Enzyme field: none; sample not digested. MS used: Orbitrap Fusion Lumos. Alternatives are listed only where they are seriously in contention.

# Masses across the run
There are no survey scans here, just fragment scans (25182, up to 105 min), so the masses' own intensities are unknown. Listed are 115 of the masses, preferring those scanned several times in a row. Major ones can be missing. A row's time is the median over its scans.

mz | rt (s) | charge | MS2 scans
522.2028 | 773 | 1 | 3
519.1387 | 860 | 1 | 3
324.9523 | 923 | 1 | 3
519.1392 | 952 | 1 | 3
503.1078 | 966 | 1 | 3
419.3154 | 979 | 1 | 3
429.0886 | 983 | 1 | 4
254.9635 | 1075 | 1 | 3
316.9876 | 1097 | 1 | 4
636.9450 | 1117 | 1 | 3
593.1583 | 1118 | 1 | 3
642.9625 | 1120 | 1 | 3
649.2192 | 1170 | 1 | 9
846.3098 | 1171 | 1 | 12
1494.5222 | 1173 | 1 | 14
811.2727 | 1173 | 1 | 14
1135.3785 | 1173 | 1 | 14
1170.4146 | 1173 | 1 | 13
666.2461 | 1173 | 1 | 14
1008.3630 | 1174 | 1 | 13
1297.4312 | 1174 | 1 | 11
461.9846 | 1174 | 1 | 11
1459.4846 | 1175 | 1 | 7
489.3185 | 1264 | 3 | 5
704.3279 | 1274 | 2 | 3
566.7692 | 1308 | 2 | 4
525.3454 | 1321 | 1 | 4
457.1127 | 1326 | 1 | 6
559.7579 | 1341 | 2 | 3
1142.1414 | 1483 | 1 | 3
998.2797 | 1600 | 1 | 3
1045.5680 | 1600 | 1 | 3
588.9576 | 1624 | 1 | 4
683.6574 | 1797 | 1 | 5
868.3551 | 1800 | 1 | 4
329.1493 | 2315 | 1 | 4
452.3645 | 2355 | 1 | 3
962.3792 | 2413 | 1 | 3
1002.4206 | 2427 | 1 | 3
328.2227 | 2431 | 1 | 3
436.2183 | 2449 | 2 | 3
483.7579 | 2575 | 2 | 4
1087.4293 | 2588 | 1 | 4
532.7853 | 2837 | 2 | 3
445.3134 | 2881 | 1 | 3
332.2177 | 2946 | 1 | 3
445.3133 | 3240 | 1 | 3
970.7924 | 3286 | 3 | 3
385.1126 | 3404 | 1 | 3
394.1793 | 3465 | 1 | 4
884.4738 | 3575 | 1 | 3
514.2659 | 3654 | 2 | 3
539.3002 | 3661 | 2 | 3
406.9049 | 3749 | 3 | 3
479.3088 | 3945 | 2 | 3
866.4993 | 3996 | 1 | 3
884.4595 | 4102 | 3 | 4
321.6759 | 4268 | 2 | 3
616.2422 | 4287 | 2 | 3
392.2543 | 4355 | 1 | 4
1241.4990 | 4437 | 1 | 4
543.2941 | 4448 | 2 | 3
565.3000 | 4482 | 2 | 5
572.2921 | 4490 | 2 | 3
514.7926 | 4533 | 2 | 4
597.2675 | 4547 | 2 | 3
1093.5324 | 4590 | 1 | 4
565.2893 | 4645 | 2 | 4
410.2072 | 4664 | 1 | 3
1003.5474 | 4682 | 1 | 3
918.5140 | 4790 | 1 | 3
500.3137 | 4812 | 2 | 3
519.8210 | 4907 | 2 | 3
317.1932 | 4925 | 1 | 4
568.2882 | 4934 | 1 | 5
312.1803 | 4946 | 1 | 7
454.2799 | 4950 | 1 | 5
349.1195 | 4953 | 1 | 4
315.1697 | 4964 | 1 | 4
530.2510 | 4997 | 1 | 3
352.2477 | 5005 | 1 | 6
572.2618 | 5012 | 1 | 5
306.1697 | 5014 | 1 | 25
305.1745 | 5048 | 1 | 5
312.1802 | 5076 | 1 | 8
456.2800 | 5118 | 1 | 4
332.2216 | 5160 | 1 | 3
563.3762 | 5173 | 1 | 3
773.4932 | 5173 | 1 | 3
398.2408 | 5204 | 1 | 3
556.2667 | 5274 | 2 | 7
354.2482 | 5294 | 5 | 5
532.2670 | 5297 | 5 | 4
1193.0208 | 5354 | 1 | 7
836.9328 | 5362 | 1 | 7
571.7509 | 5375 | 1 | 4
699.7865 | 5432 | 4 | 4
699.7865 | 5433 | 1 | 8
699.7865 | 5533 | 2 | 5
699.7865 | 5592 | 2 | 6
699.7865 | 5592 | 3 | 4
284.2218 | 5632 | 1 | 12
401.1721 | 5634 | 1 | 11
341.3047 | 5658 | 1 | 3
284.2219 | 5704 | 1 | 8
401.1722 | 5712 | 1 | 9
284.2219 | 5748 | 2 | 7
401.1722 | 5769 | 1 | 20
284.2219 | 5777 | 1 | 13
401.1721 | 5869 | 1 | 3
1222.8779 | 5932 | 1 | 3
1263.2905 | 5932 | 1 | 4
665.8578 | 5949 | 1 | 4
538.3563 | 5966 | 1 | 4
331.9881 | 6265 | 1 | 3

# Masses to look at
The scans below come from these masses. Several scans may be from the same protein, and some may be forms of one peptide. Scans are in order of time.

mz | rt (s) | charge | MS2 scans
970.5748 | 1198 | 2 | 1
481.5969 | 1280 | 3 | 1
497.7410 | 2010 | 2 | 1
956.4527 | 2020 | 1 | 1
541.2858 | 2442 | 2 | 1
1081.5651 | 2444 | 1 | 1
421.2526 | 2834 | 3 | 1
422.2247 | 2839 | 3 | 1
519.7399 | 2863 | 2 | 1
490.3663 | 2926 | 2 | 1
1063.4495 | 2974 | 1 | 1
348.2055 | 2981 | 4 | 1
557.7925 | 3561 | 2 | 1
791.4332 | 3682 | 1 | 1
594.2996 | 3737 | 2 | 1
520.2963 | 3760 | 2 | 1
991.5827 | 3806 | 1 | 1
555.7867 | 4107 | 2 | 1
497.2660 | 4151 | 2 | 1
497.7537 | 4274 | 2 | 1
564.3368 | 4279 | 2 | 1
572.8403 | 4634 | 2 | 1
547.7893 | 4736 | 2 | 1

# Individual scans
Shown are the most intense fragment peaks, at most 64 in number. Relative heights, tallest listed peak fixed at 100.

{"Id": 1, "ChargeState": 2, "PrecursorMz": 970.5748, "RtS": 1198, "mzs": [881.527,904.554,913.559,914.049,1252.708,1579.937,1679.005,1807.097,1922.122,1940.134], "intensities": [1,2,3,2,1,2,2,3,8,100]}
Peaks accounted for:
881.53: b8
1252.71: b12
1579.94: b15
1679.01: b16
1807.10: b17
1940.13: precursor
Sequences that fit: {"PKRKAKGDAKGDKAKVKD": "probable"}

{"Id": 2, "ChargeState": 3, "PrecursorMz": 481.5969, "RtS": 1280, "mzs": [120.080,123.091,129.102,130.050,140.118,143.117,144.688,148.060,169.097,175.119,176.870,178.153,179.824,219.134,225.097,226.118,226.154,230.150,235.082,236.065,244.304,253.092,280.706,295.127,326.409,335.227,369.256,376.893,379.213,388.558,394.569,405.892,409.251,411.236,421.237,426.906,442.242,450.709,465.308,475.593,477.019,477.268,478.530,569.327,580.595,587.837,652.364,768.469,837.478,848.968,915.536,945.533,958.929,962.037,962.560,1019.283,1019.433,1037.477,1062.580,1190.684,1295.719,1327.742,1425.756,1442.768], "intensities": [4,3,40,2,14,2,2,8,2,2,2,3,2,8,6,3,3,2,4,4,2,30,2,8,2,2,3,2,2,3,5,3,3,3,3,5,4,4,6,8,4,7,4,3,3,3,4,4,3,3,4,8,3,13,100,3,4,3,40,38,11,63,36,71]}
Peaks accounted for:
148.06: y1
295.13: y2
652.36: y5
837.48: y7
1062.58: y9
1190.68: y10
1327.74: y11
253.09: b2
1295.72: b11
130.05: y1-H2O
235.08: b2-H2O
225.10: a2
475.59: precursor-H2O+++
1442.77: precursor
411.24: int. KPQG
120.08: F immonium
Sequences that fit: {"DHKPQGKKTKFE": "secure"}

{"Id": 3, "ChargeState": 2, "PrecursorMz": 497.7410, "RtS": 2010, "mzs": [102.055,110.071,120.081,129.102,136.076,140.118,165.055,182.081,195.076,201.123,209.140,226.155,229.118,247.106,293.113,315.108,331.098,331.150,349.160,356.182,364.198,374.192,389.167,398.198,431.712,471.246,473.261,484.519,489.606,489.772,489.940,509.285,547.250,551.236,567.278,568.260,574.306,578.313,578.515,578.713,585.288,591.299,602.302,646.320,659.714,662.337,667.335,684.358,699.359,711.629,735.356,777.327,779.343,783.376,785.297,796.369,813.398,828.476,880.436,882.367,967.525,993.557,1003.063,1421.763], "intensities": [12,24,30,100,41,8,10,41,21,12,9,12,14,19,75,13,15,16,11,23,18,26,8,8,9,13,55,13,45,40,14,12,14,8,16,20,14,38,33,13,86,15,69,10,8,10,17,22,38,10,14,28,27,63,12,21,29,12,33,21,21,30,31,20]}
Peaks accounted for:
182.08: y1
547.25: y4
646.32: y5
783.38: y6
880.44: y7
349.16: b3
585.29: b5
684.36: b6
813.40: b7
293.11: y2-H2O
431.71: y7-H2O++
195.08: b2-NH3
331.15: b3-H2O
567.28: b5-H2O
568.26: b5-NH3
667.34: b6-NH3
796.37: b7-NH3
398.20: b7-H2O++
374.19: int. HVH
471.25: int. PHVH
473.26: int. HVHV
699.36: int. PHVHVE
102.06: E immonium
110.07: H immonium
136.08: Y immonium
Sequences that fit: {"NPHVHVEY": "secure"}

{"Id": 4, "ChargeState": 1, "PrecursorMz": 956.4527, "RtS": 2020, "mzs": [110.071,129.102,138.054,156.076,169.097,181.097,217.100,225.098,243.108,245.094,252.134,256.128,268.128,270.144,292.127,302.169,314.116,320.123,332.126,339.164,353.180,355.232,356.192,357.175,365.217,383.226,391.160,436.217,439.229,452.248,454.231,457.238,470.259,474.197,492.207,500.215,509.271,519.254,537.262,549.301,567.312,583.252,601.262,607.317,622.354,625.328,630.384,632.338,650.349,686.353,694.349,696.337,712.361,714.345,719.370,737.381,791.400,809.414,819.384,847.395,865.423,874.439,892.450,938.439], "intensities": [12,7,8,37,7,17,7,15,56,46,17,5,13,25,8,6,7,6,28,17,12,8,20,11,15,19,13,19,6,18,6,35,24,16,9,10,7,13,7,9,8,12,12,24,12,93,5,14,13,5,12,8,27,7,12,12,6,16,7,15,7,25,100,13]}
Peaks accounted for:
156.08: y1
243.11: y2
356.19: y3
457.24: y4
625.33: y6
712.36: y7
809.41: y8
245.09: b2
332.13: b3
500.22: b5
601.26: b6
714.35: b7
225.10: y2-H2O
439.23: y4-H2O
607.32: y6-H2O
694.35: y7-H2O
791.40: y8-H2O
181.10: b2-CH4SO
268.13: b3-CH4SO
436.22: b5-CH4SO
537.26: b6-CH4SO
583.25: b6-H2O
650.35: b7-CH4SO
696.34: b7-H2O
737.38: b8-CH4SO
217.10: a2
686.35: a7
892.45: precursor-CH4SO
938.44: precursor-H2O
169.10: int. PA
252.13: int. PAT-H2O
256.13: int. SPA
270.14: int. PAT
302.17: int. TLS
353.18: int. PSPA
357.18: int. SPAT
383.23: int. PATL
454.23: int. PSPAT
470.26: int. PATLS
567.31: int. PSPATL
110.07: H immonium
Sequences that fit: {"M(ox)PSPATLSH": "secure"}

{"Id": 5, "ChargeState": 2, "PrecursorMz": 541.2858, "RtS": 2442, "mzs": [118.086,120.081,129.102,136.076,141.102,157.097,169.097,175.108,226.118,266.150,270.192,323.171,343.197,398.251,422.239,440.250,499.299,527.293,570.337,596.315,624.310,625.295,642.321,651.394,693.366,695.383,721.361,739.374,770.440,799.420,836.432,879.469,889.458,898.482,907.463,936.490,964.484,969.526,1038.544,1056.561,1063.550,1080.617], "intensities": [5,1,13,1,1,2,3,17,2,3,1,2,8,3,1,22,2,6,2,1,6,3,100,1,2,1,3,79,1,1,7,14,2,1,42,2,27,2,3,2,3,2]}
Peaks accounted for:
118.09: y1
175.11: y2
343.20: y4
440.25: y5
270.19: b2
398.25: b3
527.29: b4
642.32: b5
739.37: b6
836.43: b7
907.46: b8
964.48: b9
157.10: y2-H2O
624.31: b5-H2O
625.30: b5-NH3
721.36: b6-H2O
889.46: b8-H2O
499.30: a4
879.47: a8
936.49: a9
141.10: int. PA-CO
169.10: int. PA
226.12: int. PAG
266.15: int. PPA
323.17: int. PPAG
Sequences that fit: {"RLQEDPPAGV": "secure"}

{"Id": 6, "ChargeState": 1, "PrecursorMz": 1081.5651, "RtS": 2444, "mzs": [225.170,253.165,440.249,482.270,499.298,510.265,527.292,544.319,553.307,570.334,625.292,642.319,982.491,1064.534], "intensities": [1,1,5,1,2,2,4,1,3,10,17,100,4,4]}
Same neutral mass as scan 5, in a different charge state and at about the same time. The peaks in common include scan 5's b4, b5 and y5.
Peaks accounted for:
440.25: y5
527.29: b4
642.32: b5
625.29: b5-NH3
499.30: a4
1064.53: precursor-NH3
Sequences that fit: {"RLQEDPPAGV": "uncertain"}

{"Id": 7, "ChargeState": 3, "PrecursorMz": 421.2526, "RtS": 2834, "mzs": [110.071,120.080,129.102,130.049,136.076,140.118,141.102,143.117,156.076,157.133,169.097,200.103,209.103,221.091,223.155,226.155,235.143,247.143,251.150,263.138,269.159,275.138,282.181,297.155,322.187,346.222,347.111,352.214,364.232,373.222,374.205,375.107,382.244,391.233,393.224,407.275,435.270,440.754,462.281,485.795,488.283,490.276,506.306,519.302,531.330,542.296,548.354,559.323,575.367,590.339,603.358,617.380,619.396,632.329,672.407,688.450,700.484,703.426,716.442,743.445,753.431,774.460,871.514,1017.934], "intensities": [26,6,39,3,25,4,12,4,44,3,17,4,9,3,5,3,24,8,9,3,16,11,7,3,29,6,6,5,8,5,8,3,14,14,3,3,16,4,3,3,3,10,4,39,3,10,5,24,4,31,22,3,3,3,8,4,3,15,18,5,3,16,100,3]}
Peaks accounted for:
156.08: y1
269.16: y2
382.24: y3
519.30: y4
590.34: y5
703.43: y6
352.21: y6++
774.46: y7
871.51: y8
485.80: y9++
391.23: b3
488.28: b4
559.32: b5
672.41: b6
743.45: b7
440.75: b8++
251.15: y2-H2O
364.23: y3-H2O
275.14: b2-NH3
373.22: b3-H2O
374.21: b3-NH3
542.30: b5-NH3
531.33: a5
141.10: int. PA-CO
169.10: int. PA
209.10: int. AH
235.14: int. YV-CO
263.14: int. YV
282.18: int. PAI
322.19: int. IAH
393.22: int. AIAH
435.27: int. IAHL
490.28: int. PAIAH
603.36: int. PAIAHL
110.07: H immonium
136.08: Y immonium
Sequences that fit: {"KYVPAIAHLIH": "secure"}

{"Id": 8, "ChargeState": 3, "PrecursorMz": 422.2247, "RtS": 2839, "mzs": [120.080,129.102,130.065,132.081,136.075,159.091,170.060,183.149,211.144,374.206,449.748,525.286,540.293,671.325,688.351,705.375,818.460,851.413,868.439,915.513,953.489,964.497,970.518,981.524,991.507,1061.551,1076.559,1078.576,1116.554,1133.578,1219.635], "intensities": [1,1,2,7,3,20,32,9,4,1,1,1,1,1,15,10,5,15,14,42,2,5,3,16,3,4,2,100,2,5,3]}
Peaks accounted for:
705.38: y5
868.44: y6
981.52: y7
1078.58: y8
688.35: y5-NH3
851.41: y6-NH3
964.50: y7-NH3
1061.55: y8-NH3
183.15: int. PI-CO
211.14: int. PI
374.21: int. PIY
136.08: Y immonium
159.09: W immonium
Sequences that fit: {"WPIYPRNRY": "secure"}

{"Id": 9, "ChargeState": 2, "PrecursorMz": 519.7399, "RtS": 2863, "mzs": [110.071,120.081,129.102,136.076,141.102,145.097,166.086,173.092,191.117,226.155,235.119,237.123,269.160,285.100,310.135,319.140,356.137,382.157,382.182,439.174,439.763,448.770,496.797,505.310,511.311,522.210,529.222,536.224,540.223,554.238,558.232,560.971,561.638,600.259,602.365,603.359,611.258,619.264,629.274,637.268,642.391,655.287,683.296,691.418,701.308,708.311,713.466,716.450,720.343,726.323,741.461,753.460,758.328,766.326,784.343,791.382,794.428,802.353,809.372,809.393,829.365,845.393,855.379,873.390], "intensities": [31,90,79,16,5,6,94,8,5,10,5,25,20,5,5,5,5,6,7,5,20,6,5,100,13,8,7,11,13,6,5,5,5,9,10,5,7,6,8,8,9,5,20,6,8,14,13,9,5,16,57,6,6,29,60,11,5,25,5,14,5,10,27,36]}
Peaks accounted for:
166.09: y1
237.12: y2
529.22: b4
600.26: b5
701.31: b6
802.35: b7
873.39: b8
683.30: b6-H2O
784.34: b7-H2O
809.39: b8-CH4SO
855.38: b8-H2O
845.39: a8
145.10: int. AT-CO
173.09: int. AT
235.12: int. PH
285.10: int. HM(ox)
356.14: int. HM(ox)A
382.16: int. PHM(ox)
554.24: int. PHM(ox)AT
655.29: int. PHM(ox)ATT
110.07: H immonium
120.08: F immonium
Sequences that fit: {"FPHM(ox)ATTAF": "secure"}

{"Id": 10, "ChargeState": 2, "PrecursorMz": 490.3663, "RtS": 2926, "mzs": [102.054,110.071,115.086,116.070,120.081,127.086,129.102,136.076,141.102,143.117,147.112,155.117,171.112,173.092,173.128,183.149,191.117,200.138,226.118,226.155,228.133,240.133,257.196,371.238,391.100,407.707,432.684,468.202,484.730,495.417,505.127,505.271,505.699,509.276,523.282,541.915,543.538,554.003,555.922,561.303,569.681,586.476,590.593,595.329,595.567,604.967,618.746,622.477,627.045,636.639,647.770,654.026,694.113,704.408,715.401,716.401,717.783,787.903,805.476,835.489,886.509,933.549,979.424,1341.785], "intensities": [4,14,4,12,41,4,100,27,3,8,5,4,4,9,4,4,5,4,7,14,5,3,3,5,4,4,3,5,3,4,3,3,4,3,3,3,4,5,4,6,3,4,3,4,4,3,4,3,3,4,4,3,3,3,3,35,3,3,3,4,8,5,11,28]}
Peaks accounted for: no assignments
Sequences that fit: none found

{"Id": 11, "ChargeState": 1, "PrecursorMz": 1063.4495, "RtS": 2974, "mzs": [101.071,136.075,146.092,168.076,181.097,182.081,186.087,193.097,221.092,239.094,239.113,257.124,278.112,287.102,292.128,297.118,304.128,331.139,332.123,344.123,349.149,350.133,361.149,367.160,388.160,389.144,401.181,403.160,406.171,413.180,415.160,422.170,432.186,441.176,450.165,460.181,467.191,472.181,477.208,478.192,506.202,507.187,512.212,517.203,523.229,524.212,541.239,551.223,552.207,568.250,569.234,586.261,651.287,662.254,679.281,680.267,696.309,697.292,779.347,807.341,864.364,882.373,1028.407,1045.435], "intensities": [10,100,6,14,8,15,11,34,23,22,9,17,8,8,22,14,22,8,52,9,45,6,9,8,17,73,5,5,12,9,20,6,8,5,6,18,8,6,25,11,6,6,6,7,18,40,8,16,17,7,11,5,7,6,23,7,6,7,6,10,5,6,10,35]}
Peaks accounted for:
182.08: y1
367.16: y3
186.09: b2
349.15: b3
406.17: b4
569.23: b5
697.29: b6
882.37: b8
221.09: y2-H2O
477.21: y4-H2O
478.19: y4-NH3
388.16: b4-H2O
389.14: b4-NH3
551.22: b5-H2O
552.21: b5-NH3
679.28: b6-H2O
680.27: b6-NH3
807.34: b7-H2O
864.36: b8-H2O
101.07: a1
541.24: a5
1045.44: precursor-H2O
257.12: int. QQ
278.11: int. GYG
292.13: int. YQ
441.18: int. GYGY
512.21: int. YGYQ
136.08: Y immonium
Sequences that fit: {"QGYGYQQGY": "secure"}

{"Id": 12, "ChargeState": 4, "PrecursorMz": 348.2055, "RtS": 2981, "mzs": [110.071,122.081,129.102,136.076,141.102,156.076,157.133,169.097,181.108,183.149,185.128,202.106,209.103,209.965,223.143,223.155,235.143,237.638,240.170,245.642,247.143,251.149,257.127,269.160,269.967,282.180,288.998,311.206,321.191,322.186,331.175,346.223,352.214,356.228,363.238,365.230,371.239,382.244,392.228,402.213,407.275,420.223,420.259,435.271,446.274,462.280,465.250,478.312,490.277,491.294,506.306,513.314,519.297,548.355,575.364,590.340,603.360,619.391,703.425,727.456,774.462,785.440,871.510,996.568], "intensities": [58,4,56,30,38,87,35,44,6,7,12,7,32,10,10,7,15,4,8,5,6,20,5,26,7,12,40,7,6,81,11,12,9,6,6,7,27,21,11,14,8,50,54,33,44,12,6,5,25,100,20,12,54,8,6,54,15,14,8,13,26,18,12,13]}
Against scan 7, this peptide measures about 128.06 Da heavier. Shared peaks include that scan's y1, y2, y3, y5, y6, y6++ and y7. Moved by the same mass: scan 7's b3 to 519.30 (b5 here), b7 to 871.51 (b9 here).
Peaks accounted for:
156.08: y1
269.16: y2
382.24: y3
590.34: y5
703.43: y6
352.21: y6++
235.14: y6+++
774.46: y7
420.22: b4
519.30: b5
871.51: b9
251.15: y2-H2O
402.21: b4-H2O
202.11: b4-NH3++
392.23: b8-NH3++
491.29: a5
282.18: int. PAI
322.19: int. IAH
435.27: int. IAHL
490.28: int. PAIAH
603.36: int. PAIAHL
110.07: H immonium
136.08: Y immonium
Sequences that fit: {"AGKYVPAIAHLIH": "secure"}

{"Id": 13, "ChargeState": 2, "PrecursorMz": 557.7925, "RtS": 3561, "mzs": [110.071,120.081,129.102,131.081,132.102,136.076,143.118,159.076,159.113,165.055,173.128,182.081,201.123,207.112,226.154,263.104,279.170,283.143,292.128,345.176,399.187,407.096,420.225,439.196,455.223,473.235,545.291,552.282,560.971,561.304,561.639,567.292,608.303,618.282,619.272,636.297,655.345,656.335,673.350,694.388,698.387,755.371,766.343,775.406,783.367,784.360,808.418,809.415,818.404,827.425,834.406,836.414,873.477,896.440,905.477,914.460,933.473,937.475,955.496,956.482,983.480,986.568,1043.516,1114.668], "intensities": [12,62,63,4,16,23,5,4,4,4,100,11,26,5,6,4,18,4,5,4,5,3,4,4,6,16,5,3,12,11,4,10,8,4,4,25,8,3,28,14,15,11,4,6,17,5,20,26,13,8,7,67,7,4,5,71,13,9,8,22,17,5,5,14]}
Peaks accounted for:
132.10: y1
279.17: y2
698.39: y5
827.43: y6
914.46: y7
201.12: b2
545.29: b5
673.35: b6
836.41: b7
983.48: b8
552.28: y4-H2O
809.42: y6-H2O
399.19: b4-H2O
655.35: b6-H2O
818.40: b7-H2O
173.13: a2
808.42: a7
292.13: int. QY
345.18: int. SEK
420.23: int. KQY
439.20: int. QYF
473.24: int. SEKQ
567.29: int. KQYF
120.08: F immonium
136.08: Y immonium
Sequences that fit: {"SLSEKQYFL": "secure"}

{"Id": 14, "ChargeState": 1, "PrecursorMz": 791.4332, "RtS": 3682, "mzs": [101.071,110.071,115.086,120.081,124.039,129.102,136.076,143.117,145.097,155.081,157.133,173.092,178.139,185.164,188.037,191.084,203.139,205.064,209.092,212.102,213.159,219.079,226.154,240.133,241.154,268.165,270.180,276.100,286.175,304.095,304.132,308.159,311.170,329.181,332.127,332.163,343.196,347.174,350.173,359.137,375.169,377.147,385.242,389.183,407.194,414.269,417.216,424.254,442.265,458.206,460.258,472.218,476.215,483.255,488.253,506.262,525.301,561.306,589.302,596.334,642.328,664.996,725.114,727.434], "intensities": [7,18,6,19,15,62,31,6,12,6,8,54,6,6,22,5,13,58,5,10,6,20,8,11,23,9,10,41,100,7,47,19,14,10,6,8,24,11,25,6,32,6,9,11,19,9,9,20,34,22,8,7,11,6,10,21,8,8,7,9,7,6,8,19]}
Peaks accounted for:
203.14: y2
350.17: y3
407.19: y4
506.26: y5
173.09: b2
286.18: b3
385.24: b4
442.27: b5
589.30: b6
332.16: y3-H2O
343.20: y4-CH4SO
389.18: y4-H2O
424.25: b5-H2O
525.30: b6-CH4SO
596.33: b7-CH4SO
642.33: b7-H2O
145.10: a2
414.27: a5
561.31: a6
727.43: precursor-CH4SO
270.18: int. IVG
276.10: int. GM(ox)A
304.13: int. VGM(ox)
375.17: int. VGM(ox)A
417.22: int. IVGM(ox)
Sequences that fit: {"TAIVGM(ox)AL": "secure"}

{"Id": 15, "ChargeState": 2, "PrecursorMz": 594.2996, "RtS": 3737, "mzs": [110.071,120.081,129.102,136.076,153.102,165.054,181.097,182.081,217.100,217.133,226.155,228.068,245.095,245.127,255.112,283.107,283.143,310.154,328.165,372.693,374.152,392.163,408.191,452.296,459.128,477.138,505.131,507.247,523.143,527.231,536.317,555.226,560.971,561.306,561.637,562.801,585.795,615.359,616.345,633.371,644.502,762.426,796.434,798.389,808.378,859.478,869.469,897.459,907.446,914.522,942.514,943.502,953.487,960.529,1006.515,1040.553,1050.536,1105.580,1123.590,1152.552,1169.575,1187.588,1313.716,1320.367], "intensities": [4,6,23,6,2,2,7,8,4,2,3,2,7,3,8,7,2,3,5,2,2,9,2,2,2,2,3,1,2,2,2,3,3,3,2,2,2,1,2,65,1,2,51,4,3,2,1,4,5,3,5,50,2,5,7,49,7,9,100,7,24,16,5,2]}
Peaks accounted for:
182.08: y1
536.32: y4
633.37: y5
796.43: y6
943.50: y7
1040.55: y8
245.10: b2
392.16: b3
555.23: b4
808.38: b6
907.45: b7
1006.52: b8
616.35: y5-NH3
181.10: b2-CH4SO
328.17: b3-CH4SO
374.15: b3-H2O
942.51: b8-CH4SO
217.10: a2
527.23: a4
1187.59: precursor
217.13: int. PF-CO
245.13: int. PF
408.19: int. PFY
452.30: int. PRVV
120.08: F immonium
136.08: Y immonium
Sequences that fit: {"M(ox)PFYPRVVY": "secure"}

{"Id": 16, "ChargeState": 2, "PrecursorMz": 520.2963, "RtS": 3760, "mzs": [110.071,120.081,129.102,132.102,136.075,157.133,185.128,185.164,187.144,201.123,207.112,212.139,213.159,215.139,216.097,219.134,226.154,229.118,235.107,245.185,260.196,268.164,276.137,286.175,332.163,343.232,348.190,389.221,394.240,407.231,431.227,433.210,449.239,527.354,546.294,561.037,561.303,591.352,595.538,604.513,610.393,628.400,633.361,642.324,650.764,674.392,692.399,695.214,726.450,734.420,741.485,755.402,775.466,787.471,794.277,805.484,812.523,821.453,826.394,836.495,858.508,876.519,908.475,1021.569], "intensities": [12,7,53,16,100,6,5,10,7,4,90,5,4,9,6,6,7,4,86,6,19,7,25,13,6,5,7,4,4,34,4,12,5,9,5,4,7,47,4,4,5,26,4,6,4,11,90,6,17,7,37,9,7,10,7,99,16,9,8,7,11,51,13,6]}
Peaks accounted for:
132.10: y1
260.20: y2
407.23: y3
591.35: y5
692.40: y6
805.48: y7
876.52: y8
235.11: b2
348.19: b3
449.24: b4
633.36: b6
343.23: y3-CH4SO
389.22: y3-H2O
527.35: y5-CH4SO
628.40: y6-CH4SO
674.39: y6-H2O
741.49: y7-CH4SO
787.47: y7-H2O
394.24: y7-H2O++
812.52: y8-CH4SO
858.51: y8-H2O
431.23: b4-H2O
207.11: a2
157.13: int. AL-CO
185.13: int. AL
187.14: int. LT-CO
215.14: int. LT
268.16: int. ALT-H2O
276.14: int. M(ox)K
286.18: int. ALT
332.16: int. AIM(ox)
433.21: int. TAIM(ox)
136.08: Y immonium
Sequences that fit: {"YALTAIM(ox)KL": "uncertain", "YALTALM(ox)KL": "uncertain"}

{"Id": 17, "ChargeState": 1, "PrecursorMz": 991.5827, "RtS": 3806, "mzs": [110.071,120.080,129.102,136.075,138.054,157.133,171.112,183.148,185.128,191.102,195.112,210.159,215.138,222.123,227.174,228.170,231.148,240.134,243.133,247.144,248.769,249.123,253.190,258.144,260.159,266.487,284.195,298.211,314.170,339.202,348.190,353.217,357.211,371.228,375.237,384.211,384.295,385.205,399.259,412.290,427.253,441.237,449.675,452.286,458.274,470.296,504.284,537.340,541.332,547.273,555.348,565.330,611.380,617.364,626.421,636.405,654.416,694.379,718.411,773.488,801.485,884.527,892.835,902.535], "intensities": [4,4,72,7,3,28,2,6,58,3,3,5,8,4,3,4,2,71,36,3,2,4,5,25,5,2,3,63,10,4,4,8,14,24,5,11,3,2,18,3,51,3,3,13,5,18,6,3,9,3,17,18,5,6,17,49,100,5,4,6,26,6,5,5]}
Peaks accounted for:
191.10: y2
565.33: y5
694.38: y6
185.13: b2
298.21: b3
427.25: b4
555.35: b5
654.42: b6
801.49: b7
902.54: b8
537.34: b5-H2O
636.41: b6-H2O
884.53: b8-H2O
157.13: a2
399.26: a4
626.42: a6
773.49: a7
215.14: int. LE-CO
227.17: int. IL
228.17: int. KV
240.13: int. EK-H2O
243.13: int. LE
247.14: int. VF
249.12: int. FT
258.14: int. EK
339.20: int. EKV-H2O
348.19: int. VFT
353.22: int. LEK-H2O
357.21: int. EKV
371.23: int. LEK
375.24: int. KVF
470.30: int. LEKV
120.08: F immonium
Sequences that fit: {"AILEKVFTA": "secure"}

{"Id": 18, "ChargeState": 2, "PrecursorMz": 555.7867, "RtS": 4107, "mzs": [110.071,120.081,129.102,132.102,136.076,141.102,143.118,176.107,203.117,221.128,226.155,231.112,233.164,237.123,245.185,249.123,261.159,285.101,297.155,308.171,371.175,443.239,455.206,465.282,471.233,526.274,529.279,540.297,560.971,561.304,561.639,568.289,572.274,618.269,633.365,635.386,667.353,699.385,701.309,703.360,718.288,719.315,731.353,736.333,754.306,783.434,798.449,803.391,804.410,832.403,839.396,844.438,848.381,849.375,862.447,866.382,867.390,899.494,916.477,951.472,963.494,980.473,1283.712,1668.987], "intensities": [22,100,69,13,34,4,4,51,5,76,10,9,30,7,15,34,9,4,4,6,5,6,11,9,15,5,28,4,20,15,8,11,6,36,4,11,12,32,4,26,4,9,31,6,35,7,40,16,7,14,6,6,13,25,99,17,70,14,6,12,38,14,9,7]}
Peaks accounted for:
132.10: y1
245.19: y2
529.28: y4
699.39: y6
862.45: y7
963.49: y8
249.12: b2
866.38: b7
465.28: y4-CH4SO
635.39: y6-CH4SO
798.45: y7-CH4SO
899.49: y8-CH4SO
231.11: b2-H2O
848.38: b7-H2O
221.13: a2
285.10: int. HM(ox)
308.17: int. GLH
455.21: int. GLHM(ox)
471.23: int. YGLH
110.07: H immonium
120.08: F immonium
136.08: Y immonium
Sequences that fit: {"FTYGLHM(ox)IL": "secure"}

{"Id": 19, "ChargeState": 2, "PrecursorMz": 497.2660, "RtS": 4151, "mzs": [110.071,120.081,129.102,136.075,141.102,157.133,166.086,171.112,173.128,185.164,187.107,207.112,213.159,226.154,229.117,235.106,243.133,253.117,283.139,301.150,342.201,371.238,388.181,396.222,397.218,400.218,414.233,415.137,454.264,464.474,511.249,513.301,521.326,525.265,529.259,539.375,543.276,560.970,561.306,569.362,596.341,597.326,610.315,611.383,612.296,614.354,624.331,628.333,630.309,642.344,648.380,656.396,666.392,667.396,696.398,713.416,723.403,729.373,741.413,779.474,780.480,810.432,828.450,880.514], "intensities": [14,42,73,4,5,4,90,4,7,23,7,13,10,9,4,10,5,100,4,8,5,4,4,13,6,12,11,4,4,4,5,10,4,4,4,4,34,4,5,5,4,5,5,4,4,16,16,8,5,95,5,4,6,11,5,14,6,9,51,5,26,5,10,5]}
Peaks accounted for:
166.09: y1
253.12: y2
414.23: b4
513.30: b5
642.34: b6
741.41: b7
828.45: b8
235.11: y2-H2O
396.22: b4-H2O
624.33: b6-H2O
723.40: b7-H2O
810.43: b8-H2O
713.42: a7
187.11: int. SV
229.12: int. VE
120.08: F immonium
Sequences that fit: {"NLSVVEVSF": "favoured", "NLSVVDLSF": "outside chance"}

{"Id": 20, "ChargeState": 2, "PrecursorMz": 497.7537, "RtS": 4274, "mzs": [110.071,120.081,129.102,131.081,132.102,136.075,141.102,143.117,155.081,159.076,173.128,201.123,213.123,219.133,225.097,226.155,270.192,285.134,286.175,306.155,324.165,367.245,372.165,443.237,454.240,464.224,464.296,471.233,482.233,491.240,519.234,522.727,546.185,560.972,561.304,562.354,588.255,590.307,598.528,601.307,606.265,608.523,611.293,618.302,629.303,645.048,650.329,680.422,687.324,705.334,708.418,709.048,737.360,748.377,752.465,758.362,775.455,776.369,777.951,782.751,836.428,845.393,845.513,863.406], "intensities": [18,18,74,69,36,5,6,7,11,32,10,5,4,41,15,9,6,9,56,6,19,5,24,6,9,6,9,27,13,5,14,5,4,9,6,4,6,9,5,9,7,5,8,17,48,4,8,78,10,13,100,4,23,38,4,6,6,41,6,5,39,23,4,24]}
Peaks accounted for:
132.10: y1
219.13: y2
650.33: y5
737.36: y6
836.43: y7
454.24: y8++
159.08: b2
482.23: b5
629.30: b6
776.37: b7
863.41: b8
201.12: y2-H2O
464.22: b5-H2O
611.29: b6-H2O
758.36: b7-H2O
845.39: b8-H2O
131.08: a2
601.31: a6
748.38: a7
225.10: int. SH
285.13: int. HF
306.16: int. VSH-H2O
324.17: int. VSH
372.17: int. SHF
471.23: int. VSHF
519.23: int. SHFF
110.07: H immonium
120.08: F immonium
Sequences that fit: {"SAVSHFFSL": "secure"}
Probable second peptide in the scan: RLPPPFPGL, 2+, precursor 497.30. Ions: b2 270.19, y3 286.18, b3 367.25, b4 464.30, b6 708.42

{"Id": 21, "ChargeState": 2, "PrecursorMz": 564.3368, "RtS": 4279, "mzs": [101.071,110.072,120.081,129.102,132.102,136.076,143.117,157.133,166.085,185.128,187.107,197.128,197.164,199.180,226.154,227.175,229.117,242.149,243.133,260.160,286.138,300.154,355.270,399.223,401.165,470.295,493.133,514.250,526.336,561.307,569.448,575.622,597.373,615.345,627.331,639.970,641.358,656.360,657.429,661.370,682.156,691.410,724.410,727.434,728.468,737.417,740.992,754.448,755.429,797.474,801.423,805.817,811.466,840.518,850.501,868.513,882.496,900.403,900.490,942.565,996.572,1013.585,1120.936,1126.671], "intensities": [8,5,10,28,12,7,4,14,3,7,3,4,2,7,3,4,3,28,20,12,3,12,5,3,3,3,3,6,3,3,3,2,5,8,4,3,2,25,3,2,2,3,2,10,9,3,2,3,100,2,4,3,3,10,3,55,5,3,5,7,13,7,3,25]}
Peaks accounted for:
132.10: y1
260.16: y2
229.12: b2
286.14: b3
401.17: b4
514.25: b5
627.33: b6
755.43: b7
868.51: b8
996.57: b9
242.15: y2-H2O
243.13: y2-NH3
737.42: b7-H2O
850.50: b8-H2O
727.43: a7
840.52: a8
199.18: int. LL-CO
227.18: int. LL
355.27: int. LLK
399.22: int. LGDL
470.30: int. DLLK
101.07: Q immonium
Sequences that fit: {"DLGDLLKIQL": "secure"}

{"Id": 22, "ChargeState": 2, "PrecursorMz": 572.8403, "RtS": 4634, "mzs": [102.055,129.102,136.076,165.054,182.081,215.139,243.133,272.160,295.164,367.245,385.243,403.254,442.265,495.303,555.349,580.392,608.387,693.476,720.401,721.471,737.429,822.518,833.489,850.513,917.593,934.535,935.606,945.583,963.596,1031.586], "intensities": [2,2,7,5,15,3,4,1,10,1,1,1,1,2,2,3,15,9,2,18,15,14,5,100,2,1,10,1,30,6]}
Peaks accounted for:
182.08: y1
295.16: y2
934.54: y7
1031.59: y8
367.25: b3
608.39: b5
721.47: b6
850.51: b7
963.60: b8
833.49: b7-NH3
945.58: b8-H2O
580.39: a5
693.48: a6
822.52: a7
935.61: a8
215.14: int. LE-CO
243.13: int. LE
495.30: int. PRLQ
737.43: int. PRLQLE
102.06: E immonium
136.08: Y immonium
Sequences that fit: {"LPRLQLELY": "secure"}

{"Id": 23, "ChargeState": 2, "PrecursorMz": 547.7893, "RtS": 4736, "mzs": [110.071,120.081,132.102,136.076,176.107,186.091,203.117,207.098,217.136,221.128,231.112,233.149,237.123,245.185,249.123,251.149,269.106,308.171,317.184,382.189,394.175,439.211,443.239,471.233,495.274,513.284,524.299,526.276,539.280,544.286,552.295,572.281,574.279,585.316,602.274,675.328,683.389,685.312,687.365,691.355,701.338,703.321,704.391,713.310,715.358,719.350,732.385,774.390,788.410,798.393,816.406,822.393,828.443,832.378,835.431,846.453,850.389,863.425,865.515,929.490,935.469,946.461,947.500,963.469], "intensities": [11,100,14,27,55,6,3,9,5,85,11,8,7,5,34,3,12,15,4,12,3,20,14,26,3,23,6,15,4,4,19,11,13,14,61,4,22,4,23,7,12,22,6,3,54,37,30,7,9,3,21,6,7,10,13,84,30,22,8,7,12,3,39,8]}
Against scan 18, the neutral mass is about 15.99 Da lighter. The peaks in common include scan 18's b2, y1 and y2. Shifted by that mass: scan 18's b7 to 850.39, y4 to 513.28, y6 to 683.39, y7 to 846.45, y8 to 947.50.
Peaks accounted for:
132.10: y1
245.19: y2
513.28: y4
683.39: y6
846.45: y7
947.50: y8
249.12: b2
719.35: b6
850.39: b7
963.47: b8
495.27: y4-H2O
929.49: y8-H2O
231.11: b2-H2O
394.18: b3-H2O
701.34: b6-H2O
832.38: b7-H2O
221.13: a2
691.36: a6
822.39: a7
251.15: int. LH
269.11: int. HM
308.17: int. GLH
382.19: int. LHM
439.21: int. GLHM
471.23: int. YGLH
110.07: H immonium
120.08: F immonium
136.08: Y immonium
Sequences that fit: {"FTYGLHMIL": "secure"}

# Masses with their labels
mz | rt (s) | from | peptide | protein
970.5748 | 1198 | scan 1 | PKRKAKGDAKGDKAKVKD | HMGN4
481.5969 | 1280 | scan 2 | DHKPQGKKTKFE | NCL
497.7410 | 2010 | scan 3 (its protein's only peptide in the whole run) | NPHVHVEY | ASAP1 (rests on one peptide)
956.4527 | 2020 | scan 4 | M(ox)PSPATLSH | NFE2L2
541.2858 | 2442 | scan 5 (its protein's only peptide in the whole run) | RLQEDPPAGV | UBE2A (rests on one peptide)
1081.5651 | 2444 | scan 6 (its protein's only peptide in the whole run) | RLQEDPPAGV (uncertain) | UBE2A, if the peptide is right (rests on one peptide)
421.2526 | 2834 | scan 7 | KYVPAIAHLIH | CPVL
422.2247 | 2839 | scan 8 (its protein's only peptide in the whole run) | WPIYPRNRY | GLIPR1 (rests on one peptide)
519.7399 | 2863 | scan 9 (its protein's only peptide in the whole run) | FPHM(ox)ATTAF | HEPHL1 (rests on one peptide)
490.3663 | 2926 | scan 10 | no label | -
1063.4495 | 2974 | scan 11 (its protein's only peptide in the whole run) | QGYGYQQGY | HNRNPAB (rests on one peptide)
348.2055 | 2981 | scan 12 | AGKYVPAIAHLIH | CPVL
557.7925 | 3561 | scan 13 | SLSEKQYFL | URGCP
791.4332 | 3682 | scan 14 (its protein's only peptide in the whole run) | TAIVGM(ox)AL | ACLY (rests on one peptide)
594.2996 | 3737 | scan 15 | M(ox)PFYPRVVY | PRDM1
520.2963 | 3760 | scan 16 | YALTAIM(ox)KL (I or L uncertain) | AP1G1 (or a close relative)
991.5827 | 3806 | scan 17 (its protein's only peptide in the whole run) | AILEKVFTA | CERS6 (rests on one peptide)
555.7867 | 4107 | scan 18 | FTYGLHM(ox)IL | ATP6AP1
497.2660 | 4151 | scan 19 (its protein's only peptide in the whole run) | NLSVVEVSF (uncertain) | OR10A3, if the peptide is right (rests on one peptide)
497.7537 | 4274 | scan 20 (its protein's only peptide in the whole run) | SAVSHFFSL | PEX26 (rests on one peptide)
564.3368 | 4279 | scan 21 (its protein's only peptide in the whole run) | DLGDLLKIQL | LIPG (rests on one peptide)
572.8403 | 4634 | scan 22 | LPRLQLELY | HTT
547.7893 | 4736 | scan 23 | FTYGLHMIL | ATP6AP1

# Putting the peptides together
- Scans 7 and 12: 2 peptides of Probable serine carboxypeptidase CPVL (CPVL, Q9H3G5, Homo sapiens). These scans cover residues 206-218 of its 476 residues.